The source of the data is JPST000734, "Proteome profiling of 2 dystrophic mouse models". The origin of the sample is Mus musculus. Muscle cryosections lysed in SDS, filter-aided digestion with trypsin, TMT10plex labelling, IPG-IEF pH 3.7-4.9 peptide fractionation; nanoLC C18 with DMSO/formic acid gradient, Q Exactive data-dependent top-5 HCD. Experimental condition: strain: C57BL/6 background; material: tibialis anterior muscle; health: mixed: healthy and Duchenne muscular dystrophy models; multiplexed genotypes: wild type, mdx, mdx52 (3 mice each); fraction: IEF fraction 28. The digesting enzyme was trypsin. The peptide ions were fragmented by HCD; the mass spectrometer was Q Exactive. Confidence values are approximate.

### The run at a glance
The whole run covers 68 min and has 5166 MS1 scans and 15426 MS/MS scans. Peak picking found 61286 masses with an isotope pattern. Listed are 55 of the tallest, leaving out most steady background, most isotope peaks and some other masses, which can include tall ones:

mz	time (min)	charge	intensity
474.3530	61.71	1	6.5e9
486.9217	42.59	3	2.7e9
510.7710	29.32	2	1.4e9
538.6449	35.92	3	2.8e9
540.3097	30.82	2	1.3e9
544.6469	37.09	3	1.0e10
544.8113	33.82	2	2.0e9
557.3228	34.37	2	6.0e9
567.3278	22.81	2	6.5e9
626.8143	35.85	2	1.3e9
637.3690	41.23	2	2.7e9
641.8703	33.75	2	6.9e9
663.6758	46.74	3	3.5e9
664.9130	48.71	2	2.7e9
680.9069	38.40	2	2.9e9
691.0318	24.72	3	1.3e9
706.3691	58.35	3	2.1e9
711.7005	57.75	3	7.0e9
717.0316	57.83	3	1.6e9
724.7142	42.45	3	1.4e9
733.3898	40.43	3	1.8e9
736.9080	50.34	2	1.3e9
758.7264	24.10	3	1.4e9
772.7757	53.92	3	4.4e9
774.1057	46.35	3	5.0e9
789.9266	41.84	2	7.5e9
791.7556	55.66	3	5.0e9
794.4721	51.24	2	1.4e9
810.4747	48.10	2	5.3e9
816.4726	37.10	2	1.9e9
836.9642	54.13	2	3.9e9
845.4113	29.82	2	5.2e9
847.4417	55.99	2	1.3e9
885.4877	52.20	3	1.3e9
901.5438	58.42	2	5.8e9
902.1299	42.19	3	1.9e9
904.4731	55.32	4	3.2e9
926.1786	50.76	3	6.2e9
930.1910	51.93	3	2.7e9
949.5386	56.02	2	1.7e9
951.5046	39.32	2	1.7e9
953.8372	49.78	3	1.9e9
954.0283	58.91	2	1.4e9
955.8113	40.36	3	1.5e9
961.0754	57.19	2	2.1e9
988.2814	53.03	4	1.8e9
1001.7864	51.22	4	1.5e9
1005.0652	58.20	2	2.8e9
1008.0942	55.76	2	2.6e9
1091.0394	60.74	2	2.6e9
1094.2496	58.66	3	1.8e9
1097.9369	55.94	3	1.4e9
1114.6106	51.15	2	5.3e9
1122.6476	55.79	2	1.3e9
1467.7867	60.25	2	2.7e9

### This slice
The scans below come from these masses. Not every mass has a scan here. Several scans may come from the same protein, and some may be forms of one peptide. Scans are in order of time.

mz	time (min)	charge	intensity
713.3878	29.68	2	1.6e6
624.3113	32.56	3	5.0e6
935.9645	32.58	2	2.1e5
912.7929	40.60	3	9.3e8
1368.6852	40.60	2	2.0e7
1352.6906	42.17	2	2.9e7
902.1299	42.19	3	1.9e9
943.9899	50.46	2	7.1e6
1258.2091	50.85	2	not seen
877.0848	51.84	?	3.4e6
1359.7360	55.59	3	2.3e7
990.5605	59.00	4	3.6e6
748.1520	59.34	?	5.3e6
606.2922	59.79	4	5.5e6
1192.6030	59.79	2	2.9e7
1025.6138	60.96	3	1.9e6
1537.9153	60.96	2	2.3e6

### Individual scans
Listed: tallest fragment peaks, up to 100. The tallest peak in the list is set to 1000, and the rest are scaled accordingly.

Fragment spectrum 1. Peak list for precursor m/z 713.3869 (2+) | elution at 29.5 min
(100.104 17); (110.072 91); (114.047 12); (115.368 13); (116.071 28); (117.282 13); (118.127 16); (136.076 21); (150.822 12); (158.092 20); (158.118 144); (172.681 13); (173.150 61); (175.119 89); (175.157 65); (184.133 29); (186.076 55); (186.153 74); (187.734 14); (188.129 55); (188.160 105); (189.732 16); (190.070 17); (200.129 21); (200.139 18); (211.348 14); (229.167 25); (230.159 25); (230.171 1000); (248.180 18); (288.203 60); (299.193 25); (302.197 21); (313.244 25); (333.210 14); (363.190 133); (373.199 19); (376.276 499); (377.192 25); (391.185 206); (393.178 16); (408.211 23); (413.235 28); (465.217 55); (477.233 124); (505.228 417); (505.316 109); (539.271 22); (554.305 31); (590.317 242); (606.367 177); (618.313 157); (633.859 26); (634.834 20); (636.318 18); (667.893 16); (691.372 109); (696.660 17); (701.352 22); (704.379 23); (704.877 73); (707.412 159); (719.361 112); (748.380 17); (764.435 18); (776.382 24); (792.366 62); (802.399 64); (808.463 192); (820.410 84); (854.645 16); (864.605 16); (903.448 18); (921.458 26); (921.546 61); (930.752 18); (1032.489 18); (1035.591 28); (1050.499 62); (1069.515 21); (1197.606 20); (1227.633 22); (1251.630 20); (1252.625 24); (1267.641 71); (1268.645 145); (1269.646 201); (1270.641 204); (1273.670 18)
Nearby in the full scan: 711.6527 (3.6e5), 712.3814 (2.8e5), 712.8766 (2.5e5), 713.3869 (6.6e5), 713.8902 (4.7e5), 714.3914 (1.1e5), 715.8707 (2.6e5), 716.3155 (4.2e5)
Fragment assignments: tag ion (230.171), y1 (376.276), a2 (477.233), b2 (505.228), y2 (505.316), a3 (590.317), y3 (606.367), b3 (618.313), b4-H2O (701.352), p-H2O^2 (704.379), p-NH3^2 (704.877), y4 (707.412), b4 (719.361), b5-H2O (802.399), y5 (808.463), b5 (820.410), b6-H2O (903.448), b6 (921.458), y6 (921.546), b7-H2O (1032.489), b7 (1050.499)
Putative IDs:
* [TMT6plex]-C[Carbamidomethyl]N[Deamidated]ITTTEK[TMT6plex] (confidence 0.99)
Protein: Titin (Ttn, A2ASS6)

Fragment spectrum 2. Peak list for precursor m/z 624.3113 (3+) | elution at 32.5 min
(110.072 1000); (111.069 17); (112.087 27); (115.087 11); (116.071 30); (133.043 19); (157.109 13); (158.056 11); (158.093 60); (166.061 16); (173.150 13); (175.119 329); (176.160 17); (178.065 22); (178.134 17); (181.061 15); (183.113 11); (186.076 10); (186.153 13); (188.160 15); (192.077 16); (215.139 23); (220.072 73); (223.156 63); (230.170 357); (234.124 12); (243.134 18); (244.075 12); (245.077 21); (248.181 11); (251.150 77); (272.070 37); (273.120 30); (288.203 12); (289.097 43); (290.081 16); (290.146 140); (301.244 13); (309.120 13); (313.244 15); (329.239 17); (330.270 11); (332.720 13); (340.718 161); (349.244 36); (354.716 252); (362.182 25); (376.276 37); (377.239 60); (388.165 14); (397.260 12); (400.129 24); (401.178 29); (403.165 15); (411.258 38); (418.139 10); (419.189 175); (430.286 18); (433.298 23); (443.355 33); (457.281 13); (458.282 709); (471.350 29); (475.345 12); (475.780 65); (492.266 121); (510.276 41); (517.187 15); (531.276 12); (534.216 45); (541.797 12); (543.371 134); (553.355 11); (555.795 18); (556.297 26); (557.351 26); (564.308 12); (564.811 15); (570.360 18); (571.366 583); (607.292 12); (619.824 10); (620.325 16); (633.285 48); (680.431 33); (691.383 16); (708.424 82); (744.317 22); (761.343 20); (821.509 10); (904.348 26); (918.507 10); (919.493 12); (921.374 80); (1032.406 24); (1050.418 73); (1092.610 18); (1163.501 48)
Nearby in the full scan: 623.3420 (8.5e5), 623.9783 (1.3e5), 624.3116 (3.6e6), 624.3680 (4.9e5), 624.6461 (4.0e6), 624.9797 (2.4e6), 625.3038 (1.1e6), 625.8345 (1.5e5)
Fragment assignments: imm. H (110.072), imm. R-NH3 (112.087), imm. C(cam) (133.043), y1-H2O (157.109), y1-NH3 (158.093), y1 (175.119), int(LE-CO) (215.139), int(IH-CO) (223.156), tag ion (230.170), int(LE) (243.134), int(DE) (245.077), int(IH) (251.150), int(EC[Carbamidomethyl]-H2O) (272.070), y2-NH3 (273.120), int(C[Carbamidomethyl]Q) (289.097), int(EC[Carbamidomethyl]) (290.081), y2 (290.146), b3^2 (354.716), int(C[Carbamidomethyl]QV) (388.165), int(EC[Carbamidomethyl]Q-H2O) (400.129), y3-H2O (401.178), int(LEC[Carbamidomethyl]) (403.165), b4^2 (411.258), int(EC[Carbamidomethyl]Q) (418.139), y3 (419.189), a1 (430.286), b1 (458.282), b5^2 (475.780), y4-NH3 (517.187), y4 (534.216), a2 (543.371), b2-H2O (553.355), b6^2 (555.795), b2 (571.366), b7^2 (619.824), b7^2 isotope (620.325), y5 (633.285), a3 (680.431), b3 (708.424), y6-NH3 (744.317), y6 (761.343), b4 (821.509), y7-NH3 (904.348), y7 (921.374), y8-H2O (1032.406), y8 (1050.418), y9 (1163.501)
Putative IDs:
* [TMT6plex]-K[Succinyl]IHLEC[Carbamidomethyl]QVDEDR (confidence 0.90)
Protein: Titin (Ttn, A2ASS6)

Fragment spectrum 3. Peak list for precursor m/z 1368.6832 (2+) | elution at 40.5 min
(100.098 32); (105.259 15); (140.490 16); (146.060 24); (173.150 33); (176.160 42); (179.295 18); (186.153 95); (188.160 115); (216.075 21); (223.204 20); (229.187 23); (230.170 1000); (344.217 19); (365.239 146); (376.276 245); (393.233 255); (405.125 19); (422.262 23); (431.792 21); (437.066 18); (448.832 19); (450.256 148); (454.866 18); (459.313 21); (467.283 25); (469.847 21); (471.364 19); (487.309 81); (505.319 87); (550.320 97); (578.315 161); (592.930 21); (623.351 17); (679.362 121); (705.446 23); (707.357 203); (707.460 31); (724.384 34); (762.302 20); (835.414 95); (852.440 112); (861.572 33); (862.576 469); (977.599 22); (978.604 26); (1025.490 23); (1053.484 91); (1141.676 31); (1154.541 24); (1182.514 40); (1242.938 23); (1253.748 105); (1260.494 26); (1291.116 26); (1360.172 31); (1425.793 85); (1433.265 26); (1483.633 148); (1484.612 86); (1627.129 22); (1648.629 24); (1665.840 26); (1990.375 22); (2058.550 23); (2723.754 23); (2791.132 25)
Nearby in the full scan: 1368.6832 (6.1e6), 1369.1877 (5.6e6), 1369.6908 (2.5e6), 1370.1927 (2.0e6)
Fragment assignments: tag ion (230.170), a1 (365.239), y1 (376.276), b1 (393.233), a2 (422.262), b2 (450.256), y2-H2O (487.309), y2 (505.319), a3 (550.320), b3 (578.315), a4 (679.362), b4 (707.357), b5 (835.414), y3 (862.576), y4 (977.599), y4 isotope (978.604), a6 (1025.490), b6 (1053.484), b7 (1182.514), y6 (1253.748), p-NH3^2 (1360.172), y8 (1425.793), b10 (1483.633)
Putative IDs:
* [TMT6plex]-YGQEQW[Dioxidation]EEGDLYDK[TMT6plex]EK[TMT6plex] (confidence 0.90)
Protein: Titin (Ttn, A2ASS6)

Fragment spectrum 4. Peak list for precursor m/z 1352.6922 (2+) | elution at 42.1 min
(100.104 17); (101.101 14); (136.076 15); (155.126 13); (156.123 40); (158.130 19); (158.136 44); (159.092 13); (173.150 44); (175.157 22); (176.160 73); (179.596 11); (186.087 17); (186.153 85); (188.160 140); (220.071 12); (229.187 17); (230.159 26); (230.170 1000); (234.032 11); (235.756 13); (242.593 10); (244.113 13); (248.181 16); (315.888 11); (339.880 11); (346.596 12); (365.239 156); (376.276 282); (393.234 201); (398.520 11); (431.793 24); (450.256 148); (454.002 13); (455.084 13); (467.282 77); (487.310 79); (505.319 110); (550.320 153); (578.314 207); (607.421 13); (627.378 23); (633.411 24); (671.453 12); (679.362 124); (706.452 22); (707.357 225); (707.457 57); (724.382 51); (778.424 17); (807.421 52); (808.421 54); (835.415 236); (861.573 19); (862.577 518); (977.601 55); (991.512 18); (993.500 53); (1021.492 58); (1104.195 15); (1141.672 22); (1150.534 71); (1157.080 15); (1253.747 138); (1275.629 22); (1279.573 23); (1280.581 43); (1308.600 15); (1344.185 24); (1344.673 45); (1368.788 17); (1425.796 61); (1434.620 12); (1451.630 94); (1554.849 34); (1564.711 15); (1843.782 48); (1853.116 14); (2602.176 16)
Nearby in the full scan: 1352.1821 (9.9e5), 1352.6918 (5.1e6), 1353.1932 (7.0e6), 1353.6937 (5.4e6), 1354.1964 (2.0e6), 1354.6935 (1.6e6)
Compared with scan 3, the neutral mass is about 31.98 Da lighter. The peaks in common include scan 3's b4, b5, y1, y2, y3, y4, y6 and y8. Moved by the same mass: that scan's b6 to 1021.492, b7 to 1150.534, b10 to 1451.630.
Fragment assignments: imm. Y (136.076), imm. W (159.092), int(GQ) (186.087), tag ion (230.170), a1 (365.239), y1 (376.276), b1 (393.234), b2 (450.256), y2-H2O (487.310), y2 (505.319), a3 (550.320), b3 (578.314), a4 (679.362), b4 (707.357), a5 (807.421), a5 isotope (808.421), b5 (835.415), y3 (862.577), y4 (977.601), a6 (993.500), b6 (1021.492), b7 (1150.534), y6 (1253.747), b8 (1279.573), p-NH3^2 (1344.185), y7 (1368.788), y8 (1425.796), b10 (1451.630), y9 (1554.849), b11 (1564.711)
Putative IDs:
* [TMT6plex]-YGQEQWEEGDLYDK[TMT6plex]EK[TMT6plex] (confidence 0.99)
Protein: Titin (Ttn, A2ASS6)

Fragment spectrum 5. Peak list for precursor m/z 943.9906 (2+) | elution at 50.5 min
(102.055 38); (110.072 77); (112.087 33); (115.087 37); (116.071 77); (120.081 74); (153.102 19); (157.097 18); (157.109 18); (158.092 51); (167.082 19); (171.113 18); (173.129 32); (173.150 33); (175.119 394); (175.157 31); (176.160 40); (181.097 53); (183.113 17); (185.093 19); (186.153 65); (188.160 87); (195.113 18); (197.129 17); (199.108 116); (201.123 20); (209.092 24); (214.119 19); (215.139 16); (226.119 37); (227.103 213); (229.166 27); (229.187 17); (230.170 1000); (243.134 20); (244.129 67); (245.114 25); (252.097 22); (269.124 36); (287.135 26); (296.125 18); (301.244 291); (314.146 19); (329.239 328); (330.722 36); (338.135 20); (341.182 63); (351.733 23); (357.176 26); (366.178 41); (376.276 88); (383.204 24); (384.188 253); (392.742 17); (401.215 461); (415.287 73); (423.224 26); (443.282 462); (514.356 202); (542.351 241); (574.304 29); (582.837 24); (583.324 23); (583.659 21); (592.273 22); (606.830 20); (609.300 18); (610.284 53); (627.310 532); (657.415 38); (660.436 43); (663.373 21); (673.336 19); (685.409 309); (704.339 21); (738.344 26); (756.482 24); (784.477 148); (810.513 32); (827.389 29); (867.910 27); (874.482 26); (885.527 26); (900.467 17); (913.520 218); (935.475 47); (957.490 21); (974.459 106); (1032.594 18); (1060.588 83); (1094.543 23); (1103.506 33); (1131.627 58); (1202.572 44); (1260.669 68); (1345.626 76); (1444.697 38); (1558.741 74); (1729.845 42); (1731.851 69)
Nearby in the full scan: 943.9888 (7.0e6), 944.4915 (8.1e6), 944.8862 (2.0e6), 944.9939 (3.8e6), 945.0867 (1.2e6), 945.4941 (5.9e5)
Fragment assignments: imm. E (102.055), imm. R-NH3 (112.087), imm. F (120.081), y1-H2O (157.109), y1-NH3 (158.092), y1 (175.119), int(EP-CO) (199.108), int(EP-H2O) (209.092), int(NV) (214.119), int(VE[Methyl]-CO) (215.139), int(EP) (227.103), tag ion (230.170), int(VE[Methyl]) (243.134), y2-NH3 (287.135), a1 (301.244), b1 (329.239), int(NVE[Methyl]) (357.176), y3-H2O (383.204), y3-NH3 (384.188), y3 (401.215), a2 (415.287), b2 (443.282), a3 (514.356), b3 (542.351), y5-H2O (609.300), y5-NH3 (610.284), y5 (627.310), a4 (657.415), b4 (685.409), y6-H2O (738.344), a5 (756.482), b5 (784.477), y7 (827.389), a6 (885.527), b6 (913.520), p-NH3^2 (935.475), y8 (974.459), a7 (1032.594), b7 (1060.588), y9 (1103.506), b8 (1131.627), y10 (1202.572), b9 (1260.669), y11 (1345.626), y12 (1444.697), y13 (1558.741)
Putative IDs:
* [TMT6plex]-VNVE[Methyl]VEFAEPEPER (confidence 0.90)
Protein: Titin (Ttn, A2ASS6)

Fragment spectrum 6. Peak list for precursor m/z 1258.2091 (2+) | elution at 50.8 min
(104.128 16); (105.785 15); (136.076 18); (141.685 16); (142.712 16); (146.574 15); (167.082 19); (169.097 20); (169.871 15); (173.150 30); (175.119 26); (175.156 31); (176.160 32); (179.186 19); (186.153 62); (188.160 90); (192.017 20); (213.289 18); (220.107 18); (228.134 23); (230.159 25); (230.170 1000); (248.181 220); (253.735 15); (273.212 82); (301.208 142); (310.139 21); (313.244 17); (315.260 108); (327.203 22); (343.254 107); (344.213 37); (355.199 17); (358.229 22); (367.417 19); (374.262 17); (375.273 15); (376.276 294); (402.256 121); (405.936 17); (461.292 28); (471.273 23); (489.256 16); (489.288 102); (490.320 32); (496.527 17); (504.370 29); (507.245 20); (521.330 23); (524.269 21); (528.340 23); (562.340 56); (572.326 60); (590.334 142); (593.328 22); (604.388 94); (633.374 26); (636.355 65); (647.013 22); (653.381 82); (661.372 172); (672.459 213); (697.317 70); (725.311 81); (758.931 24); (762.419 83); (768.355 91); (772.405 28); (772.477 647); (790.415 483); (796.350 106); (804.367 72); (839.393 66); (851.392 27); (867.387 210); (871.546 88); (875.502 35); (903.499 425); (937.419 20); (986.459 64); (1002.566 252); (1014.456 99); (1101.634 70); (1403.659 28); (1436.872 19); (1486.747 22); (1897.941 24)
Fragment assignments: int(PA) (169.097), int(VQ) (228.134), tag ion (230.170), a1 (273.212), b1 (301.208), int(VVQ) (327.203), a2 (374.262), y1 (376.276), b2 (402.256), a3 (461.292), b3-H2O (471.273), b3 (489.288), a4 (562.340), b4-H2O (572.326), b4 (590.334), y2 (604.388), a5 (633.374), b5 (661.372), a6 (762.419), b6-H2O (772.405), y4 (772.477), b6 (790.415), y5 (871.546), a7 (875.502), b7 (903.499), b8 (1002.566), b9 (1101.634)
Putative IDs:
* [TMT6plex]-ATSTAELVVQGEEVVPAK[Succinyl]K[TMT6plex] with an M+1 precursor (confidence 0.90)
Protein: Titin (Ttn, A2ASS6)

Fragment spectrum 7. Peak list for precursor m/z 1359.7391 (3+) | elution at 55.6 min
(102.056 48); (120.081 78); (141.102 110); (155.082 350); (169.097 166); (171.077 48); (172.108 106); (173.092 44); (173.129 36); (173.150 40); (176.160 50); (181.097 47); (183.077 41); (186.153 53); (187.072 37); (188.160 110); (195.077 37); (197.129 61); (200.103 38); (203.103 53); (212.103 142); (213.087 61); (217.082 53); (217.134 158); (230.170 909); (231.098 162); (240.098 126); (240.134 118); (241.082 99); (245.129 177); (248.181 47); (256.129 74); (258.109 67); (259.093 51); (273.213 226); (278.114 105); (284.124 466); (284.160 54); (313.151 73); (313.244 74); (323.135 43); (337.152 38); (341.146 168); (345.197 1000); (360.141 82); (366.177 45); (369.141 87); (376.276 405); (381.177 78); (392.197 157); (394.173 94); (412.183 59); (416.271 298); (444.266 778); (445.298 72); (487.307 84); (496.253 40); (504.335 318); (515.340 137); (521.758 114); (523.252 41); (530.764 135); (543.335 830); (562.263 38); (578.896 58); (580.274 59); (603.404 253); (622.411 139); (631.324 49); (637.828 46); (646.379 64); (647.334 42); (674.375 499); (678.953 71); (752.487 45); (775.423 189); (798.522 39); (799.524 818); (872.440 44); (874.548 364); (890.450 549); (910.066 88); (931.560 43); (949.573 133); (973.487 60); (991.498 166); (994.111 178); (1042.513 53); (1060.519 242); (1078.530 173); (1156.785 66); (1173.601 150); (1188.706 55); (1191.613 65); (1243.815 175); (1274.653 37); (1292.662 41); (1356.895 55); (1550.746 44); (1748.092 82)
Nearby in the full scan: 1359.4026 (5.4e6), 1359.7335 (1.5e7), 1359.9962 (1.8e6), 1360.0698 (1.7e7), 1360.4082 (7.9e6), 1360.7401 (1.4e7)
Fragment assignments: imm. E (102.056), imm. F (120.081), int(PA-CO) (141.102), int(GP) (155.082), int(PA) (169.097), int(QA-CO) (172.108), int(GE) (187.072), int(PV) (197.129), int(QA) (200.103), int(TE-CO) (203.103), int(GPG) (212.103), int(TE-H2O) (213.087), int(TD) (217.082), int(PF-CO) (217.134), tag ion (230.170), int(TE) (231.098), int(EQ-H2O) (240.098), int(PAA) (240.134), int(EE-H2O) (241.082), int(PF) (245.129), int(EQ) (258.109), int(EE) (259.093), int(PGE) (284.124), int(GPGE) (341.146), b1 (345.197), int(TEE) (360.141), y1 (376.276), int(PGEP) (381.177), int(PFF) (392.197), a2 (416.271), b2 (444.266), int(SK[TMT6plex]) (445.298), y2-NH3 (487.307), y2 (504.335), a3 (515.340), int(PGEPAA) (523.252), b3 (543.335), y6^2 (578.896), y3 (603.404), y7^2 (622.411), int(PAAPFF) (631.324), a4 (646.379), b4 (674.375), y8^2 (678.953), y9^2 (752.487), b5 (775.423), y5 (799.524), b6-H2O (872.440), y11^2 (874.548), b6 (890.450), y12^2 (910.066), int(PFFISK[TMT6plex]) (949.573), b7-H2O (973.487), b7 (991.498), y14^2 (994.111), b8-H2O (1060.519), b8 (1078.530), y6 (1156.785), b9-H2O (1173.601), b9 (1191.613), y7 (1243.815), b10-H2O (1274.653), b10 (1292.662), y8 (1356.895), b12 (1550.746), y11 (1748.092)
Putative IDs:
* [TMT6plex]-DVVMTDTSITEEQAGPGEPAAPFFISK[TMT6plex]PVVQK[TMT6plex] with an M+1 precursor (confidence 0.99)
Protein: Titin (Ttn, A2ASS6)

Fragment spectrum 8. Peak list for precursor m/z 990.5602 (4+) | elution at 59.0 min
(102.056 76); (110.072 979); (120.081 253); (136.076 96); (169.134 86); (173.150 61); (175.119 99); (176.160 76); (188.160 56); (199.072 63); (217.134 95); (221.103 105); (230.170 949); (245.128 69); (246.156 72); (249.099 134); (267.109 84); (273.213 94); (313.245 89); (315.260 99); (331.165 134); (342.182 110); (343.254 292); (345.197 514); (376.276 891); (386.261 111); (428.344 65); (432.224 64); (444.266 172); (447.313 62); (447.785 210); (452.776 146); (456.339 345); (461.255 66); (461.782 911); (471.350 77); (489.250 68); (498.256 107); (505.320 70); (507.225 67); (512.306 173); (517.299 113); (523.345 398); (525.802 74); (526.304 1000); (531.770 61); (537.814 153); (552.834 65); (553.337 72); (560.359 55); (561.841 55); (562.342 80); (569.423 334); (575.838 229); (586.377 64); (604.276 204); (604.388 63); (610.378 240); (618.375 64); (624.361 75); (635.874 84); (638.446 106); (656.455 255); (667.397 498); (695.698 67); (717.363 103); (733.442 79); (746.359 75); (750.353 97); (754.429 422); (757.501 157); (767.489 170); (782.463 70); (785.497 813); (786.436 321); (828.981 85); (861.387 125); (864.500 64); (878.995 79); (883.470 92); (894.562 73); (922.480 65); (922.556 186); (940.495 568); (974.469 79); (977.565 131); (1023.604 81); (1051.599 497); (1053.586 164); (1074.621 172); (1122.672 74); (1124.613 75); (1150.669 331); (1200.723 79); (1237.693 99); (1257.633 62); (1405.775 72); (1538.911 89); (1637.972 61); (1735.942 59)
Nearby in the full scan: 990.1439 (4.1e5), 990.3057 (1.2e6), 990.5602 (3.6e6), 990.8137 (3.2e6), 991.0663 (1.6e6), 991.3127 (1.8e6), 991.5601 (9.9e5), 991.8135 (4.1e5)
Fragment assignments: imm. E (102.056), imm. H (110.072), imm. F (120.081), int(PF-CO) (217.134), tag ion (230.170), int(PF) (245.128), int(EH-H2O) (249.099), int(EH) (267.109), a1 (315.260), int(PPF) (342.182), b1 (343.254), y1 (376.276), a2 (428.344), b6-H2O^2 (452.776), b2 (456.339), b6^2 (461.782), int(LK[TMT6plex]) (471.350), int(PPFF) (489.250), int(PVSVD) (498.256), int(PFFD) (507.225), b7-H2O^2 (517.299), y2 (523.345), b7^2 (526.304), b3 (569.423), b8^2 (575.838), int(DLK[TMT6plex]) (586.377), int(PPFFD) (604.276), y3 (610.378), b9^2 (624.361), b4-H2O (638.446), b4 (656.455), y4 (667.397), int(PPFFDL) (717.363), int(FDLK[TMT6plex]) (733.442), y5 (754.429), a5 (757.501), b5-H2O (767.489), b5 (785.497), y6 (883.470), a6 (894.562), y7-H2O (922.480), b6 (922.556), y7 (940.495), int(PFFDLK[TMT6plex]) (977.565), a7 (1023.604), b7 (1051.599), y8 (1053.586), a8 (1122.672), y9 (1124.613), b8 (1150.669), y10 (1237.693), b13-H2O (1735.942)
Putative IDs:
* [TMT6plex]-LILSEHEVPPFFDLK[TMT6plex]PVSVDLALGESGSFK[TMT6plex] with an M+1 precursor (confidence 0.99)
Protein: Titin (Ttn, A2ASS6)

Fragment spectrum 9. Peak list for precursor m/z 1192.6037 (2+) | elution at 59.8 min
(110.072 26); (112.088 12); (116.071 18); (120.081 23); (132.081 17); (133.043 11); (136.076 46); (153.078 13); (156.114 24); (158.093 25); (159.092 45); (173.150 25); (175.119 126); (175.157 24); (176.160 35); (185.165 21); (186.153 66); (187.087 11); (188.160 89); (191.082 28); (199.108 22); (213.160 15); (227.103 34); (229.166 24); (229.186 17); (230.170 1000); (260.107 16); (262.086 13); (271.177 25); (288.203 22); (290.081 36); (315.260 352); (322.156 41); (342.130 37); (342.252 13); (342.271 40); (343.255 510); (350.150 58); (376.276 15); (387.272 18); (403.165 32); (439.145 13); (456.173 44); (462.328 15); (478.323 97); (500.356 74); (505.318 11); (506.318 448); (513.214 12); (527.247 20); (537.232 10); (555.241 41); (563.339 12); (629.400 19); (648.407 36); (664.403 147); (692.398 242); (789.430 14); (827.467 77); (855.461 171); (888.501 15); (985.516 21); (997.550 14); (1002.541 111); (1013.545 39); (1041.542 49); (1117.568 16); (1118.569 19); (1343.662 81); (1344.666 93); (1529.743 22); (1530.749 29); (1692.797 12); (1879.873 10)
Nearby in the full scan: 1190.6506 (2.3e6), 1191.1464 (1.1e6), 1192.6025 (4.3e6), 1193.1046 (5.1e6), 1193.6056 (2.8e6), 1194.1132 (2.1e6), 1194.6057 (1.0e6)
Fragment assignments: imm. R-NH3 (112.088), imm. C(cam) (133.043), imm. Y (136.076), y1-NH3 (158.093), imm. W (159.092), y1 (175.119), int(LV-CO) (185.165), int(PE-CO) (199.108), int(LV) (213.160), int(PE) (227.103), tag ion (230.170), int(VC[Carbamidomethyl]) (260.107), int(C[Carbamidomethyl]E-CO) (262.086), y2-NH3 (271.177), y2 (288.203), int(C[Carbamidomethyl]E) (290.081), a1 (315.260), int(YW-CO) (322.156), int(PED) (342.130), b1 (343.255), int(YW) (350.150), y3 (387.272), int(C[Carbamidomethyl]EL) (403.165), int(PEDN) (456.173), a2 (478.323), y4 (500.356), b2 (506.318), int(YWY) (513.214), int(PEDNV) (555.241), y5 (629.400), a3 (664.403), b3 (692.398), y6 (789.430), a4 (827.467), b4 (855.461), y7 (888.501), y8-NH3 (985.516), y8 (1002.541), a5 (1013.545), b5 (1041.542), y9 (1117.568), y9 isotope (1118.569), y11 (1343.662), y11 isotope (1344.666), y12 (1529.743), y12 isotope (1530.749), y13 (1692.797)
Putative IDs:
* [TMT6plex]-IYWYWPEDNVC[Carbamidomethyl]ELVIR (confidence 0.99)
Protein: Titin (Ttn, A2ASS6)

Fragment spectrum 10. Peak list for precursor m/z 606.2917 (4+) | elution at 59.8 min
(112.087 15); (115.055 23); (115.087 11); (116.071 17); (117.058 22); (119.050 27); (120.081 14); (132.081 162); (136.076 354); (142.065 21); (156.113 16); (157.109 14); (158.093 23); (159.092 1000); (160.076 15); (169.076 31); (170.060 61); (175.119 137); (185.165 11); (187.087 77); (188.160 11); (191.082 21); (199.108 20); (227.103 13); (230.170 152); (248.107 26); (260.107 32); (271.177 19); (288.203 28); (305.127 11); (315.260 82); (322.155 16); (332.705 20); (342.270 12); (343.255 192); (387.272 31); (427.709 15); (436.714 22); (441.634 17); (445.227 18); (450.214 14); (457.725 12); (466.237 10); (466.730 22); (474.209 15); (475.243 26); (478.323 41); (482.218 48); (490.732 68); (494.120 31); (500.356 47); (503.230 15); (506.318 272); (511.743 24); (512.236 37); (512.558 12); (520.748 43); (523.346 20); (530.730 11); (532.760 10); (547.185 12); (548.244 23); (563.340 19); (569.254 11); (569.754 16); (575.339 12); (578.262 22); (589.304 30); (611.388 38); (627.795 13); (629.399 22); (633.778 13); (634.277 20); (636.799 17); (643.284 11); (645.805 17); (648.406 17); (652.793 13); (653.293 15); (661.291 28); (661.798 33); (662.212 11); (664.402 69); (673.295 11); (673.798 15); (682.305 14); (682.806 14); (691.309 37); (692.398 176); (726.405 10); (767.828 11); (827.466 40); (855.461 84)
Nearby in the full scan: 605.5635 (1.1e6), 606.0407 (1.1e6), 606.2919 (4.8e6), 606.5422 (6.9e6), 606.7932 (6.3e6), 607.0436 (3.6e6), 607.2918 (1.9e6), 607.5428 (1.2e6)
Against scan 9, the neutral mass is about 37.94 Da heavier. Shared peaks include scan 9's b2, b3, b4, y1, y2, y3, y4 and y5.
Fragment assignments: imm. R-NH3 (112.087), imm. Y (136.076), y1-H2O (157.109), y1-NH3 (158.093), imm. W (159.092), y1 (175.119), int(PE-CO) (199.108), int(PE) (227.103), tag ion (230.170), int(VC[Carbamidomethyl]) (260.107), y2-NH3 (271.177), y2 (288.203), a1 (315.260), b1 (343.255), y3 (387.272), a2 (478.323), int(PED[Cation:Ca]N) (494.120), y4 (500.356), b2 (506.318), y9-H2O^2 (569.254), y9-NH3^2 (569.754), y9^2 (578.262), y5-H2O (611.388), y5 (629.399), y10-H2O^2 (633.778), y10-H2O^2 isotope (634.277), a3 (664.402), y11-H2O^2 (682.305), y11-H2O^2 isotope (682.806), y11^2 (691.309), b3 (692.398), a4 (827.466), b4 (855.461)
Putative IDs:
* [TMT6plex]-IYWYWPEDNVC[Carbamidomethyl]ELVIR, carrying a calcium ion in place of two protons (+37.947 Da) at an undetermined site (confidence 0.90)
Protein: Titin (Ttn, A2ASS6)

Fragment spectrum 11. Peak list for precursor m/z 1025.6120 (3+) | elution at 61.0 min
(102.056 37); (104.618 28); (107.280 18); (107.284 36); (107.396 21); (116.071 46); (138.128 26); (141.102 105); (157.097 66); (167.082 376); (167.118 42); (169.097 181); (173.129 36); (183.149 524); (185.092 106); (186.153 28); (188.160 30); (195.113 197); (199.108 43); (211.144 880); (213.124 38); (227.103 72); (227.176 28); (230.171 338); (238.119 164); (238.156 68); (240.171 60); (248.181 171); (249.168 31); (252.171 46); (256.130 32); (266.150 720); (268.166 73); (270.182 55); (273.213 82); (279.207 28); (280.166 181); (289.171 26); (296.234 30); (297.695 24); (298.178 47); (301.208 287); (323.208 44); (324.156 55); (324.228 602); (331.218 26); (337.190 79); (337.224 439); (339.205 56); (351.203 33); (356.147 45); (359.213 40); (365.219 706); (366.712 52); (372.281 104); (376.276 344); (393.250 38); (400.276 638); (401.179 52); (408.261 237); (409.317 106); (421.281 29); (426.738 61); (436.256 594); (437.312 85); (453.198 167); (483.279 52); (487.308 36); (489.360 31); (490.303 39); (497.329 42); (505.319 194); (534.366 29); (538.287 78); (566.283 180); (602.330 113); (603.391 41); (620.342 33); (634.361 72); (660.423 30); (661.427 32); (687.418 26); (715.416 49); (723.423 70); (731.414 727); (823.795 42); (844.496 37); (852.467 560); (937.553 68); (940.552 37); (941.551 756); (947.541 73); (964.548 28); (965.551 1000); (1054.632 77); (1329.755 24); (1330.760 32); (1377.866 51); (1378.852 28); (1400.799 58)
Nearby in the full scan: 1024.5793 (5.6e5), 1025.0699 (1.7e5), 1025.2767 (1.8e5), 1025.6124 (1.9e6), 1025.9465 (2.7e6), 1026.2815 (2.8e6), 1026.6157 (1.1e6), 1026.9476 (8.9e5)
Fragment assignments: imm. E (102.056), tag ion (230.171), int(APS-H2O) (238.119), int(APS) (256.130), int(PPA) (266.150), int(PAV) (268.166), a1 (273.213), int(PSI-H2O) (280.166), int(PSI) (298.178), b1 (301.208), int(PPE) (324.156), int(IPL) (324.228), int(PAVA) (339.205), int(PEE) (356.147), int(PPAV) (365.219), a2 (372.281), y1 (376.276), b2 (400.276), int(LPLP) (421.281), int(PPAVA) (436.256), int(IPLL) (437.312), int(PPEE) (453.198), y2-H2O (487.308), b3 (497.329), y2 (505.319), int(PLLLP) (534.366), int(PPEEI) (566.283), y3 (634.361), b5 (723.423), y4 (731.414), y5 (844.496), b6 (852.467), a7 (937.553), y6 (941.551), b7-H2O (947.541), b7 (965.551), y7 (1054.632), b11 (1329.755), b11 isotope (1330.760), y10 (1377.866), b12 (1400.799)
Putative IDs:
* [TMT6plex]-AVPPEEIPPAVAPSIPLLLPLPEEK[TMT6plex] (confidence 0.99)
Protein: Titin (Ttn, A2ASS6)

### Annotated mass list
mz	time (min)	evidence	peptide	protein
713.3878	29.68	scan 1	[TMT6plex]-C[Carbamidomethyl]N[Deamidated]ITTTEK[TMT6plex]	Ttn
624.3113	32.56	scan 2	[TMT6plex]-K[Succinyl]IHLEC[Carbamidomethyl]QVDEDR	Ttn
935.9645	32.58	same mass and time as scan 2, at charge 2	[TMT6plex]-K[Succinyl]IHLEC[Carbamidomethyl]QVDEDR	Ttn
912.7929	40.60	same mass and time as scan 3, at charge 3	[TMT6plex]-YGQEQW[Dioxidation]EEGDLYDK[TMT6plex]EK[TMT6plex]	Ttn
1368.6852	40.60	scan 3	[TMT6plex]-YGQEQW[Dioxidation]EEGDLYDK[TMT6plex]EK[TMT6plex]	Ttn
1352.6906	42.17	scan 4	[TMT6plex]-YGQEQWEEGDLYDK[TMT6plex]EK[TMT6plex]	Ttn
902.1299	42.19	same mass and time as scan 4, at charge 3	[TMT6plex]-YGQEQWEEGDLYDK[TMT6plex]EK[TMT6plex]	Ttn
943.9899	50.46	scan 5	[TMT6plex]-VNVE[Methyl]VEFAEPEPER	Ttn
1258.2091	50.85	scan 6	[TMT6plex]-ATSTAELVVQGEEVVPAK[Succinyl]K[TMT6plex] with an M+1 precursor	Ttn
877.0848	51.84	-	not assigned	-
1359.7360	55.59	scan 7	[TMT6plex]-DVVMTDTSITEEQAGPGEPAAPFFISK[TMT6plex]PVVQK[TMT6plex] with an M+1 precursor	Ttn
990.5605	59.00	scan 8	[TMT6plex]-LILSEHEVPPFFDLK[TMT6plex]PVSVDLALGESGSFK[TMT6plex] with an M+1 precursor	Ttn
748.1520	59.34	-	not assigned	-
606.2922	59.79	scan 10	[TMT6plex]-IYWYWPEDNVC[Carbamidomethyl]ELVIR with a calcium ion in place of two protons (+37.947 Da); the site is not settled	Ttn
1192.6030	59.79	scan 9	[TMT6plex]-IYWYWPEDNVC[Carbamidomethyl]ELVIR	Ttn
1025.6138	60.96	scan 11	[TMT6plex]-AVPPEEIPPAVAPSIPLLLPLPEEK[TMT6plex]	Ttn
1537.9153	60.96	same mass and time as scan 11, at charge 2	[TMT6plex]-AVPPEEIPPAVAPSIPLLLPLPEEK[TMT6plex]	Ttn

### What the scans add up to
- Scans 1, 2, 3, 4, 5, 6, 7, 8, 9, 10 and 11: 9 peptides of Titin (Ttn, A2ASS6). These scans cover residues 185-203, 1063-1094, 1651-1664, 1690-1705, 2130-2145, 4548-4559, 8091-8120, 8802-8809 and 9839-9863 of its 35213 residues.